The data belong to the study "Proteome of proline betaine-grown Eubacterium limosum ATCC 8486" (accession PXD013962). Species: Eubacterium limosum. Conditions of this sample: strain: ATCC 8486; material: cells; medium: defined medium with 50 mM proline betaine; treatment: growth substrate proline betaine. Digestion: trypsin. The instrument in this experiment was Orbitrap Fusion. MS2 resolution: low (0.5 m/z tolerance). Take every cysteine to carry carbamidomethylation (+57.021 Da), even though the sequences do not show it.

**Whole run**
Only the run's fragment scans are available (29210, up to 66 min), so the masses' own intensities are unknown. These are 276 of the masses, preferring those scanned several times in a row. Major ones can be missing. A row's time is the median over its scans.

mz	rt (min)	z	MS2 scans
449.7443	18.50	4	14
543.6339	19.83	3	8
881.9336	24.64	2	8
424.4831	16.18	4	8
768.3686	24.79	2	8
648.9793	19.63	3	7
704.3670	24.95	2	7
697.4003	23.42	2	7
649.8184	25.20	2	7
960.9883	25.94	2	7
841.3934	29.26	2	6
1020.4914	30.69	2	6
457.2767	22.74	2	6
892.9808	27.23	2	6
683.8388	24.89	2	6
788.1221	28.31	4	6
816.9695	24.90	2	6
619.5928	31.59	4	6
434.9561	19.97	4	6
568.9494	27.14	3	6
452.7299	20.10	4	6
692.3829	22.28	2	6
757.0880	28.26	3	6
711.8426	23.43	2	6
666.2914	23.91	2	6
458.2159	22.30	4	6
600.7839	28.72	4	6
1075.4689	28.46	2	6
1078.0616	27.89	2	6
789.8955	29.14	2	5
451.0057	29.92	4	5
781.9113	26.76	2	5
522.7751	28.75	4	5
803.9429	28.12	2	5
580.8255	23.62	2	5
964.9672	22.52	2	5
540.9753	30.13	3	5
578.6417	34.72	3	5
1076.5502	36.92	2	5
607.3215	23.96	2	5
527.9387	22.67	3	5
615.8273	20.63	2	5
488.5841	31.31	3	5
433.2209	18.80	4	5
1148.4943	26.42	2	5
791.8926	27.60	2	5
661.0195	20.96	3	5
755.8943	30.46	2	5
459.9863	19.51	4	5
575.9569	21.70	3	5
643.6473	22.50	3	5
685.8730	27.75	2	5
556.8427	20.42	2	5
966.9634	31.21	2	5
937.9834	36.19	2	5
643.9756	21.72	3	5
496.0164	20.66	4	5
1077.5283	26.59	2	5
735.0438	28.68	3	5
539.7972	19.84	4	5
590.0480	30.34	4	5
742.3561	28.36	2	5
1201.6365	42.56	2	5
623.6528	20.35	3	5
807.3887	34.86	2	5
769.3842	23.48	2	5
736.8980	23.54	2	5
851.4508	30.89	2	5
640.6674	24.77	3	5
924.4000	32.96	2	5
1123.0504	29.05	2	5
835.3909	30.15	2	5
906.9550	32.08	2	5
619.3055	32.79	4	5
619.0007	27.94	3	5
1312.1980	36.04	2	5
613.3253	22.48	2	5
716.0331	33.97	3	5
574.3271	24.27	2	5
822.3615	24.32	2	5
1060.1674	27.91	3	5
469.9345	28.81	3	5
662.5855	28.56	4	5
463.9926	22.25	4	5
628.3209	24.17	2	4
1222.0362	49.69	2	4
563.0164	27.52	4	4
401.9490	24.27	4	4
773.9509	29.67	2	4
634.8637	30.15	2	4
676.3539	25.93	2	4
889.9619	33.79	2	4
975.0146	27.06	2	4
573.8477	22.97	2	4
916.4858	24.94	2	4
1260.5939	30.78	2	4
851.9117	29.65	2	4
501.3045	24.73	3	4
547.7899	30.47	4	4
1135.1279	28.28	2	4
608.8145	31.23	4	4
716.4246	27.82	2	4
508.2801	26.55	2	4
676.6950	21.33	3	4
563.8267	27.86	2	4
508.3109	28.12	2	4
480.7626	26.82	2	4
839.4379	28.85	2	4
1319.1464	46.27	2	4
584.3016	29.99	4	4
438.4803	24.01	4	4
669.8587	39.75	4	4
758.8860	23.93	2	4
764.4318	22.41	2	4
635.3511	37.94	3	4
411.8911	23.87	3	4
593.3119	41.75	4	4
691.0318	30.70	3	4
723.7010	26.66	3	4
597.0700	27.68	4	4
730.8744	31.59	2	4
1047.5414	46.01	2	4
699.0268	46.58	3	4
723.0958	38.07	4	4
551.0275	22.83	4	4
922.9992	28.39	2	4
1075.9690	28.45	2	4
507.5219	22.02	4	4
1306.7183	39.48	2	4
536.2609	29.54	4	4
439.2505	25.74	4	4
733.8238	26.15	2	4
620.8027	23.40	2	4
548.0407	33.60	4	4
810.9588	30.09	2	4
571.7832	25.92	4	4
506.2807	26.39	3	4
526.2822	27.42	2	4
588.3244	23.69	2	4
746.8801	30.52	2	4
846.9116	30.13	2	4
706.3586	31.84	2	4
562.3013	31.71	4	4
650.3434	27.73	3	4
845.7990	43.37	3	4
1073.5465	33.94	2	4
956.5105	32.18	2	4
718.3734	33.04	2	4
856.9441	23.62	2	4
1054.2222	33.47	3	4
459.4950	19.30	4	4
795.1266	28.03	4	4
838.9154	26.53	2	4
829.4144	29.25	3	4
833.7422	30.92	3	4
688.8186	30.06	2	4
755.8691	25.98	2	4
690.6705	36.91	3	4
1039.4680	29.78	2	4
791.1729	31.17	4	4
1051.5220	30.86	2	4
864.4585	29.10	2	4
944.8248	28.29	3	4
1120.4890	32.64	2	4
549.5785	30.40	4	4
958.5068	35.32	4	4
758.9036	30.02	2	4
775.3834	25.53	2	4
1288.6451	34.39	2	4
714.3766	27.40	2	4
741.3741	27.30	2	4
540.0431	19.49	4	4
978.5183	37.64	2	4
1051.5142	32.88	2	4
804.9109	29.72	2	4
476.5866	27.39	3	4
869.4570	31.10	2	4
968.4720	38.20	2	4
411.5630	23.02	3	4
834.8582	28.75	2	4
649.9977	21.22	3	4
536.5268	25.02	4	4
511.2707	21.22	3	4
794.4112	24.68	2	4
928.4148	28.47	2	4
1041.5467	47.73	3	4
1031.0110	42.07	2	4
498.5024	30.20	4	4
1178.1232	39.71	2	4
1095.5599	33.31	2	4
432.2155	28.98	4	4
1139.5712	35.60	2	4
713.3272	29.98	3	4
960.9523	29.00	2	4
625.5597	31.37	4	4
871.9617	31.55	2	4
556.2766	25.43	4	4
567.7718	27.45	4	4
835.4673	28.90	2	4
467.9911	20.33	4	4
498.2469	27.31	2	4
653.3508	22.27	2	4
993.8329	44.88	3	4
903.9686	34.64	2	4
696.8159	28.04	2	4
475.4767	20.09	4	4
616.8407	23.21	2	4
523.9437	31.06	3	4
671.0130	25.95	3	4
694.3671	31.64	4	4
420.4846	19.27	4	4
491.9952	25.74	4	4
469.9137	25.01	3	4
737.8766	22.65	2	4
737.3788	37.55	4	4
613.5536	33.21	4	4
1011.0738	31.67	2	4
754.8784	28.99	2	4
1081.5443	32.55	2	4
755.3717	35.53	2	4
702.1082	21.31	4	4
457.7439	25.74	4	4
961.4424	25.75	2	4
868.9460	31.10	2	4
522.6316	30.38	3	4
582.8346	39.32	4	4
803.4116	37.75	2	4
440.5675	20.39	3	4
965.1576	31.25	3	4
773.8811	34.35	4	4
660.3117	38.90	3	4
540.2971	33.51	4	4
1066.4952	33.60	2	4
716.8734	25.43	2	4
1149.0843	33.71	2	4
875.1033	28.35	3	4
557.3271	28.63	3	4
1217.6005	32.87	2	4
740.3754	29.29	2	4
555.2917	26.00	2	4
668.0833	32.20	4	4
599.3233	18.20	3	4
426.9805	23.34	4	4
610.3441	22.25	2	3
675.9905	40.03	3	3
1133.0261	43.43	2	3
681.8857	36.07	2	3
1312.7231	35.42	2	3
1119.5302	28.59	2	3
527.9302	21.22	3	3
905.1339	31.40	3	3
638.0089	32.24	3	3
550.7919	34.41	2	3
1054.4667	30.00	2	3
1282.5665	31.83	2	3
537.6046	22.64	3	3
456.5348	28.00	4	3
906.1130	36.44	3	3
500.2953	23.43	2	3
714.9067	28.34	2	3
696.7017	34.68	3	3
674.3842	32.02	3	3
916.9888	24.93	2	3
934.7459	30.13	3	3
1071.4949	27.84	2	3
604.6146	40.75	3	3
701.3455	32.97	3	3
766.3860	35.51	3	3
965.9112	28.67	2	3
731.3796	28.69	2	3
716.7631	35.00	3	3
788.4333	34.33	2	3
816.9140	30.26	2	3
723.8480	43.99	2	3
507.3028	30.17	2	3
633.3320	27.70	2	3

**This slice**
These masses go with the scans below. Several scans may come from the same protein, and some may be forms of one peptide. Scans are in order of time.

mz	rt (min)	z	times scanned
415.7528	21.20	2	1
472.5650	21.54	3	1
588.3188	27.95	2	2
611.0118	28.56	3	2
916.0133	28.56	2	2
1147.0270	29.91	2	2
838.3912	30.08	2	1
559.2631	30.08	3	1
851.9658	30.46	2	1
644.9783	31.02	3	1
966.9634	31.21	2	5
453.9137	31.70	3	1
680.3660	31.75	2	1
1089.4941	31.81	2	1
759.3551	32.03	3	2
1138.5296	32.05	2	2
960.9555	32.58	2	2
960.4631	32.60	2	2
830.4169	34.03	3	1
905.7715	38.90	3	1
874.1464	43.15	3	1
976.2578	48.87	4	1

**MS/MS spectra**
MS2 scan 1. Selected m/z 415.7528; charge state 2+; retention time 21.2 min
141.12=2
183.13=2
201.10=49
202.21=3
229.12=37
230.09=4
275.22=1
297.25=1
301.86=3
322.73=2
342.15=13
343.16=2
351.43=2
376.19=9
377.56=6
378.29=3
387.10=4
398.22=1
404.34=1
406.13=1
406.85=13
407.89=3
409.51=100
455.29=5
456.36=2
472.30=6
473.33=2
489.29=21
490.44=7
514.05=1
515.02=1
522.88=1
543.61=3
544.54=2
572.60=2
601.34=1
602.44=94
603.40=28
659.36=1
Fragment matches: {"y3": 376.19, "y4": 489.29, "y5": 602.44, "y5++": 301.86, "b2": 229.12, "b3": 342.15, "b4": 455.29, "y4-NH3": 472.30, "a2": 201.10, "p-H2O++": 406.85, "b4 isotope": 456.36, "y4-NH3 isotope": 473.33, "y4 isotope": 490.44, "y5 isotope": 603.40}
Peptide: DIIITQK - 95%
From: Corrinoid activation enzyme RamQ (ramQ, P0DX10)

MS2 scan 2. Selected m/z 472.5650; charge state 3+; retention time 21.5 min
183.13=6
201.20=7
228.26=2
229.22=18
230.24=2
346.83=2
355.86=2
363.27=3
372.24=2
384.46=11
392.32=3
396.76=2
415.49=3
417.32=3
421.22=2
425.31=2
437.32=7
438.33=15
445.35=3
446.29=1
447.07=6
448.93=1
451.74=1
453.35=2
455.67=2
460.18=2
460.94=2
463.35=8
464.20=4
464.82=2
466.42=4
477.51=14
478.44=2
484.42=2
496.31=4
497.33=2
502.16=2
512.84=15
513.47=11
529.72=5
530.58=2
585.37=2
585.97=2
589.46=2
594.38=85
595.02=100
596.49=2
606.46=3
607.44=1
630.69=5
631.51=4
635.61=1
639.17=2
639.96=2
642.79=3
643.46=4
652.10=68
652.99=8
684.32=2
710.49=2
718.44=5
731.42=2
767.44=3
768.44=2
Fragment matches: {"y6++": 355.86, "y7": 767.44, "y7++": 384.46, "y9++": 477.51, "y10++": 512.84, "y11++": 594.38, "y12++": 652.10, "b2": 229.22, "b3": 392.32, "b4": 463.35, "a2": 201.20, "y7 isotope": 768.44}
Peptide: IDYAGEGPESLHK - 99%
From: Corrinoid activation enzyme RamQ (ramQ, P0DX10)

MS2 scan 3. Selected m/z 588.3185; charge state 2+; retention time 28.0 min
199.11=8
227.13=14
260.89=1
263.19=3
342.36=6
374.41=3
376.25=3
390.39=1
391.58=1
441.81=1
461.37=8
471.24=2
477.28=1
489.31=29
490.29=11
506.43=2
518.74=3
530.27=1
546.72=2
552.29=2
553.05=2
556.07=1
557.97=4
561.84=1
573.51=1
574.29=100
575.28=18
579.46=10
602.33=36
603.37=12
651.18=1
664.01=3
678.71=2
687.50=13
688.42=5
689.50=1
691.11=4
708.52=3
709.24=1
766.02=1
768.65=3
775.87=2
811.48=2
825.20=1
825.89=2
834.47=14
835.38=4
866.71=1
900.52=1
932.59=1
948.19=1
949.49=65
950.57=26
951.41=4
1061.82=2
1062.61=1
Fragment matches: {"y4": 477.28, "y5": 574.29, "y6": 687.50, "y7": 834.47, "y8": 949.49, "b2": 227.13, "b3": 342.36, "b4": 489.31, "b5": 602.33, "b8": 900.52, "b4-H2O": 471.24, "a2": 199.11, "a4": 461.37, "p-H2O++": 579.46, "b4 isotope": 490.29, "y5 isotope": 575.28, "b5 isotope": 603.37, "y6 isotope": 688.42, "y7 isotope": 835.38, "y8 isotope": 950.57}
Peptide: IIDFIPSNEK - 99%
From: Corrinoid activation enzyme RamQ (ramQ, P0DX10)

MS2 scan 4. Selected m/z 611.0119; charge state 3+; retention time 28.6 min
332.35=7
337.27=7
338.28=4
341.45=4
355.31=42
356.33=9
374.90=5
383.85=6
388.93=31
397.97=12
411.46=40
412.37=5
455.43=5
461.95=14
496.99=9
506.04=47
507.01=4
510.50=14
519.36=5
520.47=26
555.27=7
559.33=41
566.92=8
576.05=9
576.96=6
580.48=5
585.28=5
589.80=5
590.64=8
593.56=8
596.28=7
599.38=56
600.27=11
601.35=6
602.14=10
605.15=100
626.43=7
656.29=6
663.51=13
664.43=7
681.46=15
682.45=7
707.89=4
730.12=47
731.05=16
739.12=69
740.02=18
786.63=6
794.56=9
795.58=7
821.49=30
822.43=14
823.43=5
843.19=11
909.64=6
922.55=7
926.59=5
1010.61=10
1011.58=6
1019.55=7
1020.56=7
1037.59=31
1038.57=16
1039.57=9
Fragment matches: {"y7": 821.49, "y7++": 411.46, "y8": 922.55, "y8++": 461.95, "y9": 1037.59, "y9++": 519.36, "y10++": 576.05, "y11++": 626.43, "y13++": 739.12, "b3": 355.31, "b5": 580.48, "b6": 681.46, "b7": 794.56, "b7++": 397.97, "b8": 909.64, "b8++": 455.43, "b9": 1010.61, "b9++": 506.04, "y9-H2O": 1019.55, "y9-H2O++": 510.50, "b3-H2O": 337.27, "b6-H2O": 663.51, "b9-H2O++": 496.99, "b15++ or y15-H2O++": 843.19, "p-H2O+++": 605.15, "b3 isotope": 356.33, "b6 isotope": 682.45, "y7 isotope": 822.43, "b9 isotope": 1011.58, "y9 isotope": 1038.57}
Peptide: KLIPQTIDTPDYSVLK - 50% or KLIPQTLDTPDYSVLK - 50%
The sequence fits with Ile and with Leu.
From: Corrinoid activation enzyme RamQ (ramQ, P0DX10)

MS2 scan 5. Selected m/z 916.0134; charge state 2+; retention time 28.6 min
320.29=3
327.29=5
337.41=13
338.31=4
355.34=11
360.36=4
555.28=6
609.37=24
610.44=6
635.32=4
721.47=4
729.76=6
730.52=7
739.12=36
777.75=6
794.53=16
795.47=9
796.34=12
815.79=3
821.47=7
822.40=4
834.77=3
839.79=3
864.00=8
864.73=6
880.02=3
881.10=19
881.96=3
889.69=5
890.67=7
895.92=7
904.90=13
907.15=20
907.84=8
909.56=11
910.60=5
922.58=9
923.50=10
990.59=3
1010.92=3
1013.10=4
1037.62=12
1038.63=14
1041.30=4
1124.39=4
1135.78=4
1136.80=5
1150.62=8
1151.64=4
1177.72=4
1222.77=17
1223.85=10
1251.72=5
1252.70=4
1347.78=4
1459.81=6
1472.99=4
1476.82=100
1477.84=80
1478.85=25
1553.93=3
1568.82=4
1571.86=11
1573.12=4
Fragment matches: {"y5": 609.37, "y7": 821.47, "y8": 922.58, "y9": 1037.62, "y10": 1150.62, "y11": 1251.72, "y13": 1476.82, "y13++": 739.12, "b3": 355.34, "b7": 794.53, "b8": 909.56, "b11": 1222.77, "b14": 1571.86, "y13-NH3": 1459.81, "b3-H2O": 337.41, "b14-H2O": 1553.93, "a3": 327.29, "p-H2O++": 907.15, "y5 isotope": 610.44, "y7 isotope": 822.40, "b8 isotope": 910.60, "y10 isotope": 1151.64, "b11 isotope": 1223.85, "y11 isotope": 1252.70, "y13 isotope": 1477.84}
Peptide: KLIPQTIDTPDYSVLK - 50% or KLIPQTLDTPDYSVLK - 50%
The sequence fits with Ile and with Leu.
From: Corrinoid activation enzyme RamQ (ramQ, P0DX10)

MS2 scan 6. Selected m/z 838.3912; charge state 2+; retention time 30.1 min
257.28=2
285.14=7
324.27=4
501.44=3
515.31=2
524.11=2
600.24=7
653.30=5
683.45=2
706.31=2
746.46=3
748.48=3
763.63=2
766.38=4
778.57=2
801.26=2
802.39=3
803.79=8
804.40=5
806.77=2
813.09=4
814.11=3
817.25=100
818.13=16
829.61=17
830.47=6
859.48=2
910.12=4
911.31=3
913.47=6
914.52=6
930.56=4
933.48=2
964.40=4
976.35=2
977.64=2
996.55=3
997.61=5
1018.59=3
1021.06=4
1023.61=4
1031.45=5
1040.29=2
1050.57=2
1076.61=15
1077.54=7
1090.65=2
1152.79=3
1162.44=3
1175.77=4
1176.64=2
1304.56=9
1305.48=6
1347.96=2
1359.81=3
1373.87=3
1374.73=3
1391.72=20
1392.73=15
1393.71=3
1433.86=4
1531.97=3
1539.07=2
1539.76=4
Fragment matches: {"y5": 653.30, "y6": 766.38, "y7": 913.47, "y8": 1076.61, "y10": 1304.56, "y11": 1391.72, "b2": 285.14, "b5": 600.24, "b8": 1023.61, "p-H2O++": 829.61, "y8 isotope": 1077.54, "y10 isotope": 1305.48, "y11 isotope": 1392.73}
Peptide: HFSEVYFLEGYER - 99%
From: Corrinoid activation enzyme RamQ (ramQ, P0DX10)

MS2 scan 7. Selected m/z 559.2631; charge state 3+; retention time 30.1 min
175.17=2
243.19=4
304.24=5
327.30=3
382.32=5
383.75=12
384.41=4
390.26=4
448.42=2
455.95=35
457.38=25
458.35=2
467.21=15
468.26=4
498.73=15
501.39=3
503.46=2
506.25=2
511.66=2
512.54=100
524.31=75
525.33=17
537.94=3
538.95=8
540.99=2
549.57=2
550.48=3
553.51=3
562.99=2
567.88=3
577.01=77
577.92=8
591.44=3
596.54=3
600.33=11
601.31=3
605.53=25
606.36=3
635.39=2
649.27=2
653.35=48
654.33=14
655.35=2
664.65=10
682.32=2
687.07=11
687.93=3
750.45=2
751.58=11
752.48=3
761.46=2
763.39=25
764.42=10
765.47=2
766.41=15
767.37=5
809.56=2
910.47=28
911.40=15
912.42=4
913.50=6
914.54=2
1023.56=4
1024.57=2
Same neutral mass as scan 6, at another charge and at about the same time. Shared peaks include that scan's b5, b8, y5, y6 and y7.
Fragment matches: {"y1": 175.17, "y2": 304.24, "y3": 467.21, "y4": 524.31, "y5": 653.35, "y5++": 327.30, "y6": 766.41, "y6++": 383.75, "y7": 913.50, "y7++": 457.38, "y8++": 538.95, "b4": 501.39, "b5": 600.33, "b6": 763.39, "b6++": 382.32, "b7": 910.47, "b7++": 455.95, "b8": 1023.56, "b8++": 512.54, "b9++": 577.01, "b10++": 605.53, "b11++": 687.07, "b12++": 751.58, "y4-H2O": 506.25, "y5-H2O": 635.39, "y3 isotope": 468.26, "y4 isotope": 525.33, "b5 isotope": 601.31, "y5 isotope": 654.33, "b6 isotope": 764.42, "y6 isotope": 767.37, "b7 isotope": 911.40, "y7 isotope": 914.54, "b8 isotope": 1024.57}
Peptide: HFSEVYFLEGYER - 99%
From: Corrinoid activation enzyme RamQ (ramQ, P0DX10)

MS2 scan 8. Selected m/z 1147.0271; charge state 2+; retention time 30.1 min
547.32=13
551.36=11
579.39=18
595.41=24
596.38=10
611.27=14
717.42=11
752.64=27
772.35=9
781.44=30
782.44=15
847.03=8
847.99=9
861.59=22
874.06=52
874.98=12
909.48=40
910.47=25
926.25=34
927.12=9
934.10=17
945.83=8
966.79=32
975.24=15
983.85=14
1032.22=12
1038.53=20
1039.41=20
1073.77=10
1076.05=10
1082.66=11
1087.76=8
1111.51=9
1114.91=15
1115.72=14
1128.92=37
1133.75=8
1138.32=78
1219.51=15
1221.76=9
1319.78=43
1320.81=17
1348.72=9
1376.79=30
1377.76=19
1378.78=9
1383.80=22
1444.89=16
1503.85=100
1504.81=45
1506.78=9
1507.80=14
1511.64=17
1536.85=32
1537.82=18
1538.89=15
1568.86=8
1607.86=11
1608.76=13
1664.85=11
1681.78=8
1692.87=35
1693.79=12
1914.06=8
Fragment matches: {"y5": 611.27, "y7": 781.44, "y9": 909.48, "y10": 1038.53, "y13": 1319.78, "y14": 1376.79, "y15": 1536.85, "y16": 1607.86, "y19++": 934.10, "b13": 1383.80, "b15": 1511.64, "b16": 1568.86, "b17": 1681.78, "b19": 1914.06, "y7 isotope": 782.44, "y9 isotope": 910.47, "y13 isotope": 1320.81, "y14 isotope": 1377.76, "y15 isotope": 1537.82, "y16 isotope": 1608.76}
Peptide: YYVASTACGPALEGAGLTMGM[Oxidation]R at M+1 - 60% or YYVASTACGPALEGAGLTM[Oxidation]GMR at M+1 - 35%
The site of the modification is ambiguous.
From: Corrinoid activation enzyme RamQ (ramQ, P0DX10)

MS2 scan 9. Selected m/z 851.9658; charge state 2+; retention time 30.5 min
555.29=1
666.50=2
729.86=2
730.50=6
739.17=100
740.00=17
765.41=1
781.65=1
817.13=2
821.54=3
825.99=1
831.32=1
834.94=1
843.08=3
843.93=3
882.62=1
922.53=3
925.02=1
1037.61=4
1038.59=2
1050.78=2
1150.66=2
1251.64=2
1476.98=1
Fragment matches: {"y7": 821.54, "y8": 922.53, "y9": 1037.61, "y13++": 739.17, "b6": 666.50, "b8": 882.62, "y13-H2O++": 729.86, "p-H2O++": 843.08, "y9 isotope": 1038.59}
Peptide: LIPQTIDTPDYSVLK - 45% or LIPQTLDTPDYSVLK - 45%
The sequence fits with Ile and with Leu.
From: Corrinoid activation enzyme RamQ (ramQ, P0DX10)

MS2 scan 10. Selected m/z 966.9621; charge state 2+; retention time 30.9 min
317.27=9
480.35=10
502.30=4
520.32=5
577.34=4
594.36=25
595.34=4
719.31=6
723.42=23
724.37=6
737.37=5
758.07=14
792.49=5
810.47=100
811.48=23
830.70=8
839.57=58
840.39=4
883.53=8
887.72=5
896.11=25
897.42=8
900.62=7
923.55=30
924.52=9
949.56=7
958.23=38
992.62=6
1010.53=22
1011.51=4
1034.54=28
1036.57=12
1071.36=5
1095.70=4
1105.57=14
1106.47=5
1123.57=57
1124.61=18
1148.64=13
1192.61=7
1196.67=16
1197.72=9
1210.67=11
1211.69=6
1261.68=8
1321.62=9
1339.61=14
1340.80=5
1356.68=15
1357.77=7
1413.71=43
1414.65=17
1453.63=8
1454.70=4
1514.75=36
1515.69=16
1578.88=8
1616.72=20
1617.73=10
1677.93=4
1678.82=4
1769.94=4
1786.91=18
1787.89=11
Fragment matches: {"y3": 317.27, "y4": 480.35, "y5": 594.36, "y6": 723.42, "y7": 810.47, "y8": 923.55, "y9": 1036.57, "y10": 1196.67, "y11": 1356.68, "y12": 1413.71, "y13": 1514.75, "y13++": 758.07, "y14": 1677.93, "y14++": 839.57, "y15++": 896.11, "b5": 520.32, "b7": 737.37, "b8": 897.42, "b9": 1010.53, "b10": 1123.57, "b11": 1210.67, "b12": 1339.61, "b13": 1453.63, "b14": 1616.72, "b16": 1786.91, "y7-H2O": 792.49, "b5-H2O": 502.30, "b7-H2O": 719.31, "b9-H2O": 992.62, "b10-H2O": 1105.57, "b11-H2O": 1192.61, "b12-H2O": 1321.62, "b16-NH3": 1769.94, "p-H2O++": 958.23, "y5 isotope": 595.34, "y6 isotope": 724.37, "y7 isotope": 811.48, "y8 isotope": 924.52, "b9 isotope": 1011.51, "b10-H2O isotope": 1106.47, "b10 isotope": 1124.61, "y10 isotope": 1197.72, "b11 isotope": 1211.69, "b12 isotope": 1340.80, "y11 isotope": 1357.77, "y12 isotope": 1414.65, "b13 isotope": 1454.70, "y13 isotope": 1515.69, "b14 isotope": 1617.73, "y14 isotope": 1678.82, "b16 isotope": 1787.89}
Peptide: AAIYTGCCLLSENYGIK - 99%
From: Corrinoid activation enzyme RamQ (ramQ, P0DX10)

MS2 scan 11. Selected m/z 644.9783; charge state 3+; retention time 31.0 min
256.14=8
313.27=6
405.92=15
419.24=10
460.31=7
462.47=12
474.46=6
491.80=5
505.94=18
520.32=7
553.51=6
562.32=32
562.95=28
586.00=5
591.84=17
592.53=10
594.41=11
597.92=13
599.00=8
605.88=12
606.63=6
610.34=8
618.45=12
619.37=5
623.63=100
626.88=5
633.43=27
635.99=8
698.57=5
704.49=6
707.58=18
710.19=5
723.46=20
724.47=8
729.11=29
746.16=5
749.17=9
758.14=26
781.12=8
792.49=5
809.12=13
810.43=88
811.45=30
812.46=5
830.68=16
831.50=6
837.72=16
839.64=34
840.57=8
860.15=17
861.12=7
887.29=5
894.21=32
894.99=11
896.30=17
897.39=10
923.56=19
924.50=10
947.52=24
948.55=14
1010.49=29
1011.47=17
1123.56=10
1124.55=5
The same neutral mass as scan 10, at another charge and at about the same time. Recurring here: that scan's b10, y5, y6, y7, y8, y13++, y14++ and y15++.
Fragment matches: {"y5": 594.41, "y6": 723.46, "y7": 810.43, "y7++": 405.92, "y8": 923.56, "y8++": 462.47, "y12++": 707.58, "y13++": 758.14, "y14++": 839.64, "y15++": 896.30, "b3": 256.14, "b4": 419.24, "b5": 520.32, "b9": 1010.49, "b9++": 505.94, "b10": 1123.56, "b10++": 562.32, "b11++": 605.88, "b14++": 809.12, "b15++": 837.72, "b16++": 894.21, "y7-H2O": 792.49, "y12-H2O++": 698.57, "b10-H2O++": 553.51, "y6 isotope": 724.47, "y7 isotope": 811.45, "y8 isotope": 924.50, "b9 isotope": 1011.47, "b10 isotope": 1124.55}
Peptide: AAIYTGCCLLSENYGIK - 99%
From: Corrinoid activation enzyme RamQ (ramQ, P0DX10)

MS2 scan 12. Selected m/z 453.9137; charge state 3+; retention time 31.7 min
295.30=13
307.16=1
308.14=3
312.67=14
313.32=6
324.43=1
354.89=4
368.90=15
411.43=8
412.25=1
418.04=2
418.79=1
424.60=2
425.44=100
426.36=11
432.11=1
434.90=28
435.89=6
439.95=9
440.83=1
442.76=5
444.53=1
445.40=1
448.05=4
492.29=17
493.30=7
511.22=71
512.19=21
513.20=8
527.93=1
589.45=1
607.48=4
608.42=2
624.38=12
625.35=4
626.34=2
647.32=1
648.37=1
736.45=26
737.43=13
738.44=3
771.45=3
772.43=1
Fragment matches: {"y4": 511.22, "y5": 624.38, "y5++": 312.67, "y6": 771.45, "y7++": 434.90, "b3": 308.14, "b5": 492.29, "b6++": 295.30, "b7": 736.45, "b7++": 368.90, "b8++": 425.44, "b11++": 607.48, "y4 isotope": 512.19, "y5 isotope": 625.35, "b7 isotope": 737.43, "y6 isotope": 772.43}
Peptide: HLGLAPFLGFCK - 99%
From: Corrinoid activation enzyme RamQ (ramQ, P0DX10)

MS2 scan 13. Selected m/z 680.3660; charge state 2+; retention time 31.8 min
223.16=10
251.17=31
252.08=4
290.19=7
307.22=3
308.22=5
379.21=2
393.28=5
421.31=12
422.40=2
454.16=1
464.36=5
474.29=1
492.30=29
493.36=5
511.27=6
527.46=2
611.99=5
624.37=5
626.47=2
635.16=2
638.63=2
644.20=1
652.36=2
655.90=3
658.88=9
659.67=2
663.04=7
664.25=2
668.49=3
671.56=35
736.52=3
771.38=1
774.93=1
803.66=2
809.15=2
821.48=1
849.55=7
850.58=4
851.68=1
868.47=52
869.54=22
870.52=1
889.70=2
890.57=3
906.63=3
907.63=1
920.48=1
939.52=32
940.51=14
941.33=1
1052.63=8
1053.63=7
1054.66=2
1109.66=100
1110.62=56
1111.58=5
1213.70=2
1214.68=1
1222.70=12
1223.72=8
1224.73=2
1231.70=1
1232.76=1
Same neutral mass as scan 12, at another charge and at about the same time. Shared peaks include that scan's b3, b5, b7, y4 and y5.
Fragment matches: {"y2": 307.22, "y4": 511.27, "y5": 624.37, "y7": 868.47, "y8": 939.52, "y9": 1052.63, "y10": 1109.66, "y11": 1222.70, "y11++": 611.99, "b2": 251.17, "b3": 308.22, "b4": 421.31, "b5": 492.30, "b7": 736.52, "b8": 849.55, "b9": 906.63, "b10": 1053.63, "b11": 1213.70, "a2": 223.16, "a4": 393.28, "a5": 464.36, "p-H2O++": 671.56, "b4 isotope": 422.40, "b8 isotope": 850.58, "y7 isotope": 869.54, "b9 isotope": 907.63, "y8 isotope": 940.51, "b10 isotope": 1054.66, "y10 isotope": 1110.62, "b11 isotope": 1214.68, "y11 isotope": 1223.72}
Peptide: HLGLAPFLGFCK - 99%
From: Corrinoid activation enzyme RamQ (ramQ, P0DX10)

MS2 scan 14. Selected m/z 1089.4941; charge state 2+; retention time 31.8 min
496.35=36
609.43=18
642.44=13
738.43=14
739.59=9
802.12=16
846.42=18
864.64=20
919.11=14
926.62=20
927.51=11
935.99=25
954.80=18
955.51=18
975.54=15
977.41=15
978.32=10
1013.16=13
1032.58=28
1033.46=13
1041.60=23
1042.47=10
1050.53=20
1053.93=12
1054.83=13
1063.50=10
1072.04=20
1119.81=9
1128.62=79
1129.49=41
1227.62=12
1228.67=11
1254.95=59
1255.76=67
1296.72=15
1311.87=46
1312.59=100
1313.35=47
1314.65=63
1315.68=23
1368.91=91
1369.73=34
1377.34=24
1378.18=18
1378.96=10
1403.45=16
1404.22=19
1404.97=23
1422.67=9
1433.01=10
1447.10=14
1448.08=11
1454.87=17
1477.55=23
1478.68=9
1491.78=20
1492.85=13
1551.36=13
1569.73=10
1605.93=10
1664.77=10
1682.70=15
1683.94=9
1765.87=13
Fragment matches: {"y4": 496.35, "y5": 609.43, "y6": 738.43, "y8": 926.62, "y9": 1041.60, "y10": 1128.62, "y11": 1227.62, "y12": 1314.65, "y13": 1477.55, "y14": 1605.93, "y15": 1765.87, "y16++": 919.11, "y17++": 975.54, "b7": 864.64, "b9": 1050.53, "b14": 1569.73, "b15": 1682.70, "y12-H2O": 1296.72, "b7-H2O": 846.42, "b9-H2O": 1032.58, "b13-H2O": 1422.67, "b15-H2O": 1664.77, "y8 isotope": 927.51, "b9-H2O isotope": 1033.46, "y9 isotope": 1042.47, "y10 isotope": 1129.49, "y11 isotope": 1228.67, "y12 isotope": 1315.68, "y13 isotope": 1478.68}
Peptide: EVLACQYSVSDGMEIYASR - 99%
From: Corrinoid activation enzyme RamQ (ramQ, P0DX10)

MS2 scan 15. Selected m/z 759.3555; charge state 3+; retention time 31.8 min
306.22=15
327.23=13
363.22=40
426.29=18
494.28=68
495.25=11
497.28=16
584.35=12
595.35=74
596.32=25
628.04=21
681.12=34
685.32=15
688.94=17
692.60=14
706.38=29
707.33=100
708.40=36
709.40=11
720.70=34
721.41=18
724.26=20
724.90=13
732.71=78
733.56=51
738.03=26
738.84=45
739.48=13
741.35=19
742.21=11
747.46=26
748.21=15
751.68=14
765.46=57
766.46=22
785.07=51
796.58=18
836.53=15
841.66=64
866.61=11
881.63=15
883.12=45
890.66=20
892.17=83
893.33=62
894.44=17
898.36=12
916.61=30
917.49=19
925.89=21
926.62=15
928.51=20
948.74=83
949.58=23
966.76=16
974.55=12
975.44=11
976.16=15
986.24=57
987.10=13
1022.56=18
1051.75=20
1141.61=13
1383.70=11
Fragment matches: {"y2": 306.22, "y3": 363.22, "y4": 494.28, "y5": 595.35, "y6": 708.40, "y7": 765.46, "y8": 836.53, "y10": 1022.56, "y14++": 681.12, "y16++": 796.58, "y18++": 890.66, "y19++": 925.89, "b2": 327.23, "b3": 426.29, "b4": 497.28, "b5": 584.35, "b6": 685.32, "b11": 1141.61, "b12++": 628.04, "b13": 1383.70, "b13++": 692.60, "b14++": 720.70, "b16++": 785.07, "b17++": 841.66, "b18++": 892.17, "b20++": 986.24, "b21++": 1051.75, "y18-H2O++": 881.63, "b8-H2O": 898.36, "b18-H2O++": 883.12, "b19-H2O++": 948.74, "y7-H2O or b15-H2O++": 747.46, "y4 isotope": 495.25, "y5 isotope": 596.32, "y6 isotope": 709.40, "y7 isotope": 766.46}
Peptide: YYVASTACGPALEGAGLTMGMR - 99%
From: Corrinoid activation enzyme RamQ (ramQ, P0DX10)

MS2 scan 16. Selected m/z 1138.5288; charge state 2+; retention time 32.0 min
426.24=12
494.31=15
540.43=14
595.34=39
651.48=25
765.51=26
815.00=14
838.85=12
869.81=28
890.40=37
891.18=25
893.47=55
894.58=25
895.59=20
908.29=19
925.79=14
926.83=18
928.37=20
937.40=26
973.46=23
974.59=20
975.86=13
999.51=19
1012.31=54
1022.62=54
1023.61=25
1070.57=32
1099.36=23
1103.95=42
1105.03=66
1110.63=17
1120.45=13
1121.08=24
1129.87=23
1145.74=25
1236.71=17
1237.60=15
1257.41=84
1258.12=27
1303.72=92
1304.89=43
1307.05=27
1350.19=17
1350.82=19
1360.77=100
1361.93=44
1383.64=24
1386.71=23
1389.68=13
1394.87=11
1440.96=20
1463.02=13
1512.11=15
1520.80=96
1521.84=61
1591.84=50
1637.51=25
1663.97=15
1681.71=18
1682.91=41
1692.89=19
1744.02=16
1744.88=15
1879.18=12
Same neutral mass as scan 15, at another charge and at about the same time. The peaks in common include scan 15's b3, b13, y4, y5, y7, y10 and y18++.
Fragment matches: {"y4": 494.31, "y5": 595.34, "y7": 765.51, "y9": 893.47, "y10": 1022.62, "y13": 1303.72, "y14": 1360.77, "y15": 1520.80, "y16": 1591.84, "y17": 1692.89, "y18++": 890.40, "b3": 426.24, "b9": 973.46, "b10": 1070.57, "b13": 1383.64, "b12-H2O": 1236.71, "b17-H2O": 1663.97, "p-H2O++": 1129.87, "y9 isotope": 894.58, "y10 isotope": 1023.61, "b12-H2O isotope": 1237.60, "y13 isotope": 1304.89, "y14 isotope": 1361.93, "y15 isotope": 1521.84}
Peptide: YYVASTACGPALEGAGLTMGMR - 99%
From: Corrinoid activation enzyme RamQ (ramQ, P0DX10)

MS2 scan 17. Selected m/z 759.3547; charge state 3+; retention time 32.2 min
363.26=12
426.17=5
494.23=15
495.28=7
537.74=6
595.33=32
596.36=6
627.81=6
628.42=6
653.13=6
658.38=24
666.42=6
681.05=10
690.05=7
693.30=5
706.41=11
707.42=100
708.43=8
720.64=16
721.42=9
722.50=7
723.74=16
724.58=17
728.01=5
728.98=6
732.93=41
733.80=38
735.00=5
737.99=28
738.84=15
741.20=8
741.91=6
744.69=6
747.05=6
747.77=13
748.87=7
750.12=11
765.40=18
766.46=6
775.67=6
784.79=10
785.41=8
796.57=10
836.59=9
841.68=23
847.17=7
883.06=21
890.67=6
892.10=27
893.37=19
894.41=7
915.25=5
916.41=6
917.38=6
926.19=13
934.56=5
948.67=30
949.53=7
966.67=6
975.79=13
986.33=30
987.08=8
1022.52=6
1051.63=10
The same neutral mass as scan 16, in a different charge state and at about the same time. Recurring here: scan 16's b3, y4, y5, y7, y9, y10 and y18++.
Fragment matches: {"y3": 363.26, "y4": 494.23, "y5": 595.33, "y7": 765.40, "y9": 893.37, "y10": 1022.52, "y14++": 681.05, "y16++": 796.57, "y17++": 847.17, "y18++": 890.67, "y19++": 926.19, "y20++": 975.79, "b3": 426.17, "b8": 916.41, "b12++": 627.81, "b16++": 784.79, "b17++": 841.68, "b18++": 892.10, "b20++": 986.33, "b21++": 1051.63, "b18-H2O++": 883.06, "b19-H2O++": 948.67, "y5 isotope": 596.36, "y7 isotope": 766.46, "y9 isotope": 894.41}
Peptide: YYVASTACGPALEGAGLTMGMR - 99%
From: Corrinoid activation enzyme RamQ (ramQ, P0DX10)

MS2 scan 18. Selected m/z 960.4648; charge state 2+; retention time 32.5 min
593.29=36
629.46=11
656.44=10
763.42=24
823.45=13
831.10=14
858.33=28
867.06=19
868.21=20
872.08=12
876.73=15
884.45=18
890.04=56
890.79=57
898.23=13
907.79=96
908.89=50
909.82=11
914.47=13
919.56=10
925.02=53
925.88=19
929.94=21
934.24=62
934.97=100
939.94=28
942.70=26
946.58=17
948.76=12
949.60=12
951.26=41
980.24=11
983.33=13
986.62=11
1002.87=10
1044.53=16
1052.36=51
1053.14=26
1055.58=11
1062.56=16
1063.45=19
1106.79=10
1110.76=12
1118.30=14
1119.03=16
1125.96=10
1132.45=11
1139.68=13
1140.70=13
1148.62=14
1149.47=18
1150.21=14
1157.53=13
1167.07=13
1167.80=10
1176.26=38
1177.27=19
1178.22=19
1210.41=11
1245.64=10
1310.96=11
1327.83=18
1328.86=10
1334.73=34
Fragment matches: {"y5": 593.29, "y7": 763.42, "y10": 1062.56, "y11": 1176.26, "y13": 1334.73, "b10": 1044.53, "b11": 1157.53, "b13": 1327.83, "b11-H2O": 1139.68, "b8 or y8-H2O": 858.33, "p-H2O++": 951.26, "y11 isotope": 1177.27, "b13 isotope": 1328.86}
Peptide: LMIDLGTNGEIAVGNCDK - 90%
From: Corrinoid activation enzyme RamQ (ramQ, P0DX10)

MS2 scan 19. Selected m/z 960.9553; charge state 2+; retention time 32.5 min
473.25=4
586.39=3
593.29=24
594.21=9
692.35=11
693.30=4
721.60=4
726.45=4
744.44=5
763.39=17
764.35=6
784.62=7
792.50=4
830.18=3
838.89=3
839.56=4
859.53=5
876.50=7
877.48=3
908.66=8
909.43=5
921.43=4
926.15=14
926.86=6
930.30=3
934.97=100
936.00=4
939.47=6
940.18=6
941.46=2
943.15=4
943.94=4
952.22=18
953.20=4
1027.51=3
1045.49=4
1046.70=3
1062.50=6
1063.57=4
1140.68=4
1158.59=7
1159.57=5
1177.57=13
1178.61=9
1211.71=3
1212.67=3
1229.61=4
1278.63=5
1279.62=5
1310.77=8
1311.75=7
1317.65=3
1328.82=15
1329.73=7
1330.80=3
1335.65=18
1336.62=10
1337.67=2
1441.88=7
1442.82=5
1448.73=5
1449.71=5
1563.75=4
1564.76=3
Relative to scan 18, the neutral mass is about 0.98 Da heavier. Recurring here: scan 18's y5, y7 and y10.
Fragment matches: {"y5": 593.29, "y6": 692.35, "y7": 763.39, "y8": 876.50, "y10": 1062.50, "y11": 1177.57, "y12": 1278.63, "y13": 1335.65, "y14": 1448.73, "y15": 1563.75, "b4": 473.25, "b5": 586.39, "b7": 744.44, "b11": 1158.59, "b12": 1229.61, "b13": 1328.82, "y13-H2O": 1317.65, "b7-H2O": 726.45, "b10-H2O": 1027.51, "b11-H2O": 1140.68, "b12-H2O": 1211.71, "b12-NH3": 1212.67, "b13-H2O": 1310.77, "p-H2O++": 952.22, "y5 isotope": 594.21, "y6 isotope": 693.30, "y7 isotope": 764.35, "y8 isotope": 877.48, "y10 isotope": 1063.57, "y11 isotope": 1178.61, "b13 isotope": 1329.73, "y13 isotope": 1336.62, "y14 isotope": 1449.71, "y15 isotope": 1564.76}
Peptide: LMIDLGTN[Deamidated]GEIAVGNCDK - 98%
From: Corrinoid activation enzyme RamQ (ramQ, P0DX10)

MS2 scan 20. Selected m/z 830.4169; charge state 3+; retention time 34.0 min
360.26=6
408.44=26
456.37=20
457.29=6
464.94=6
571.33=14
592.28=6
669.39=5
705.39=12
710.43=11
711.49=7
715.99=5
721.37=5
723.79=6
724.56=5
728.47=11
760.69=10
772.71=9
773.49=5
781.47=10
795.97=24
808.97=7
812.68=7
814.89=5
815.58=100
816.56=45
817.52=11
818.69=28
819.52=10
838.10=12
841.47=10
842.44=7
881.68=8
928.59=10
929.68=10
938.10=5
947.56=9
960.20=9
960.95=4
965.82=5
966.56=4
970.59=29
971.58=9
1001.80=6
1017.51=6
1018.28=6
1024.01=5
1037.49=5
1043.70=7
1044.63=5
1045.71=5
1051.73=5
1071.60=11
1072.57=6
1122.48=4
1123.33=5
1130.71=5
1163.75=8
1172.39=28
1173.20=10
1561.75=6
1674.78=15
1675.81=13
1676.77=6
Fragment matches: {"y4": 456.37, "y5": 571.33, "y7": 815.58, "y7++": 408.44, "y8": 928.59, "y8++": 464.94, "y9": 1043.70, "y10": 1130.71, "y14++": 760.69, "y16++": 881.68, "y17++": 938.10, "y19++": 1045.71, "b7": 728.47, "b8": 841.47, "b9": 970.59, "b10": 1071.60, "b14++": 723.79, "b15": 1561.75, "b15++": 781.47, "b16": 1674.78, "b16++": 838.10, "b18++": 960.20, "b19++": 1017.51, "b21++": 1122.48, "b22++": 1172.39, "y4 isotope": 457.29, "y7 isotope": 816.56, "b9 isotope": 971.58, "y9 isotope": 1044.63, "b10 isotope": 1072.57, "b16 isotope": 1675.81}
Peptide: EQAASQILETSSNSDLPFDPIVK - 99%
From: Corrinoid activation enzyme RamQ (ramQ, P0DX10)

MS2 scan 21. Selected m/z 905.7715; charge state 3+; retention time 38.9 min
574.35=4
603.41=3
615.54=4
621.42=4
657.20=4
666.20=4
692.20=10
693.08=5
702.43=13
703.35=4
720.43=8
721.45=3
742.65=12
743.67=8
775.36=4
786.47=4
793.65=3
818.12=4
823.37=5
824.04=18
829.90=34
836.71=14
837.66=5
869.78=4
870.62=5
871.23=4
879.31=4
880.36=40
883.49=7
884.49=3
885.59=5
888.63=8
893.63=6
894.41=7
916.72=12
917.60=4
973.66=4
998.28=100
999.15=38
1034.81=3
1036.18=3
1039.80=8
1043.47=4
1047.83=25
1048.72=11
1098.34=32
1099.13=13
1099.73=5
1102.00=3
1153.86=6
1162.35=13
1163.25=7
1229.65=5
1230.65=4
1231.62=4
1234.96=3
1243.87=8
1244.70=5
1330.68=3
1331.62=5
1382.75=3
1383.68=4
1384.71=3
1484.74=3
Fragment matches: {"y8": 973.66, "y15++": 836.71, "y16++": 916.72, "y17++": 998.28, "y18++": 1047.83, "y19++": 1098.34, "y20++": 1162.35, "y21++": 1243.87, "b5": 621.42, "b6": 720.43, "b7": 883.49, "b8": 1043.47, "b6 isotope": 721.45, "b7 isotope": 884.49}
Peptide: DIYQTVYCGNSTMAHLFLELNPK at M+1 - 90%
From: Corrinoid activation enzyme RamQ (ramQ, P0DX10)

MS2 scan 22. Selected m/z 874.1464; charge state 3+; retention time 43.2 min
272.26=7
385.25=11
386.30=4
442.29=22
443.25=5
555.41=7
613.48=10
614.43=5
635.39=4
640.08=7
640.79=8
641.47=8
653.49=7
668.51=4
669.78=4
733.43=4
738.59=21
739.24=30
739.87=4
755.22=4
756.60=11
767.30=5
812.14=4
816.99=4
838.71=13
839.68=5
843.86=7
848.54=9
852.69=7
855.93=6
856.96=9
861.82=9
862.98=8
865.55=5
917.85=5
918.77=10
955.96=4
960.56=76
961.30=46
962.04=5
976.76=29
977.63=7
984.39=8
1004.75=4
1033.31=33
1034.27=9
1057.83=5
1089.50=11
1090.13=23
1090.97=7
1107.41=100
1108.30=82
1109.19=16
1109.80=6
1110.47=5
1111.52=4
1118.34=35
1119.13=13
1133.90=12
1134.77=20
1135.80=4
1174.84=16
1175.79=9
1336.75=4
Fragment matches: {"y2": 272.26, "y3": 385.25, "y4": 442.29, "y5": 555.41, "y6": 668.51, "y8": 838.71, "y20++": 984.39, "y21++": 1057.83, "b6": 653.49, "b13": 1336.75, "b21++": 1033.31, "b22++": 1089.50, "b23++": 1118.34, "b24++": 1174.84, "y15-H2O++": 756.60, "b6-H2O": 635.39, "b20++ or b9": 976.76, "y3 isotope": 386.30, "y4 isotope": 443.25, "y8 isotope": 839.68}
Peptide: GTVTFM[Oxidation]PLLGGFVGADTTAVLLGLPR at M+1 - 99%
From: Corrinoid activation enzyme RamQ (ramQ, P0DX10)

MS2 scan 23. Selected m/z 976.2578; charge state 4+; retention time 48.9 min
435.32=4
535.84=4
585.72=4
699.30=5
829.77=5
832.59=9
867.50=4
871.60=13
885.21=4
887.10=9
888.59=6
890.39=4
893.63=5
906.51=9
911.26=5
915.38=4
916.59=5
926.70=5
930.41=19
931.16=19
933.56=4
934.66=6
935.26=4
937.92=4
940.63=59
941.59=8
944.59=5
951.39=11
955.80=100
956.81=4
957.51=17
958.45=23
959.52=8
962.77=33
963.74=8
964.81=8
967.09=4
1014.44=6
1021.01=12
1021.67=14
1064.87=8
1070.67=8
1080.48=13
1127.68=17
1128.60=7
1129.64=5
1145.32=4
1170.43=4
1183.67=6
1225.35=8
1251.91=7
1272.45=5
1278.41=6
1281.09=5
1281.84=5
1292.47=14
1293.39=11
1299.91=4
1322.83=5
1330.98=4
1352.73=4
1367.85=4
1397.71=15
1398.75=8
Fragment matches: {"y9": 957.51, "y11": 1127.68, "y14": 1398.75, "y17++": 887.10, "y18++": 930.41, "y21++": 1080.48, "b10": 1183.67, "b12": 1397.71, "b15++": 871.60, "b18++": 1021.01, "y11 isotope": 1128.60}
Peptide: VLFPLLEEEIDVSQESLVSDVCASIGLPLNLVCGGK at M+2 - 90%
From: Corrinoid activation enzyme RamQ (ramQ, P0DX10)

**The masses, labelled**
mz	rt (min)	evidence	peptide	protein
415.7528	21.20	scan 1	DIIITQK	ramQ
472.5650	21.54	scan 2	IDYAGEGPESLHK	ramQ
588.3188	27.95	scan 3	IIDFIPSNEK	ramQ
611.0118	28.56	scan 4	KLIPQTIDTPDYSVLK (I or L uncertain)	ramQ
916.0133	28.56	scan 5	KLIPQTIDTPDYSVLK (I or L uncertain)	ramQ
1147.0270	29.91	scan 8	YYVASTACGPALEGAGLTMGM[Oxidation]R at M+1 (site uncertain)	ramQ
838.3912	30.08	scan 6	HFSEVYFLEGYER	ramQ
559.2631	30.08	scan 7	HFSEVYFLEGYER	ramQ
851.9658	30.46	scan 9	LIPQTIDTPDYSVLK (I or L uncertain)	ramQ
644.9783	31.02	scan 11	AAIYTGCCLLSENYGIK	ramQ
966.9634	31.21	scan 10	AAIYTGCCLLSENYGIK	ramQ
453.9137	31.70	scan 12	HLGLAPFLGFCK	ramQ
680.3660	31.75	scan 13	HLGLAPFLGFCK	ramQ
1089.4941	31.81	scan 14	EVLACQYSVSDGMEIYASR	ramQ
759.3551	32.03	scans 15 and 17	YYVASTACGPALEGAGLTMGMR	ramQ
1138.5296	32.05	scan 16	YYVASTACGPALEGAGLTMGMR	ramQ
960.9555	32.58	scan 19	LMIDLGTN[Deamidated]GEIAVGNCDK	ramQ
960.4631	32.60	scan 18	LMIDLGTNGEIAVGNCDK	ramQ
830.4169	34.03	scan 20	EQAASQILETSSNSDLPFDPIVK	ramQ
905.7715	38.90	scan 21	DIYQTVYCGNSTMAHLFLELNPK at M+1	ramQ
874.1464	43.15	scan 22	GTVTFM[Oxidation]PLLGGFVGADTTAVLLGLPR at M+1	ramQ
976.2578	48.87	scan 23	VLFPLLEEEIDVSQESLVSDVCASIGLPLNLVCGGK at M+2	ramQ

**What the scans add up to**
- Scans 1, 2, 3, 4, 5, 6, 7, 8, 9, 10, 11, 12, 13, 14, 15, 16, 17, 18, 19, 20, 21, 22 and 23: 15 peptides of Corrinoid activation enzyme RamQ (ramQ, P0DX10). These scans cover residues 3-38, 56-97, 120-148, 158-167, 216-228, 254-288, 306-331, 337-376, 467-473 and 483-499 of its 593 residues.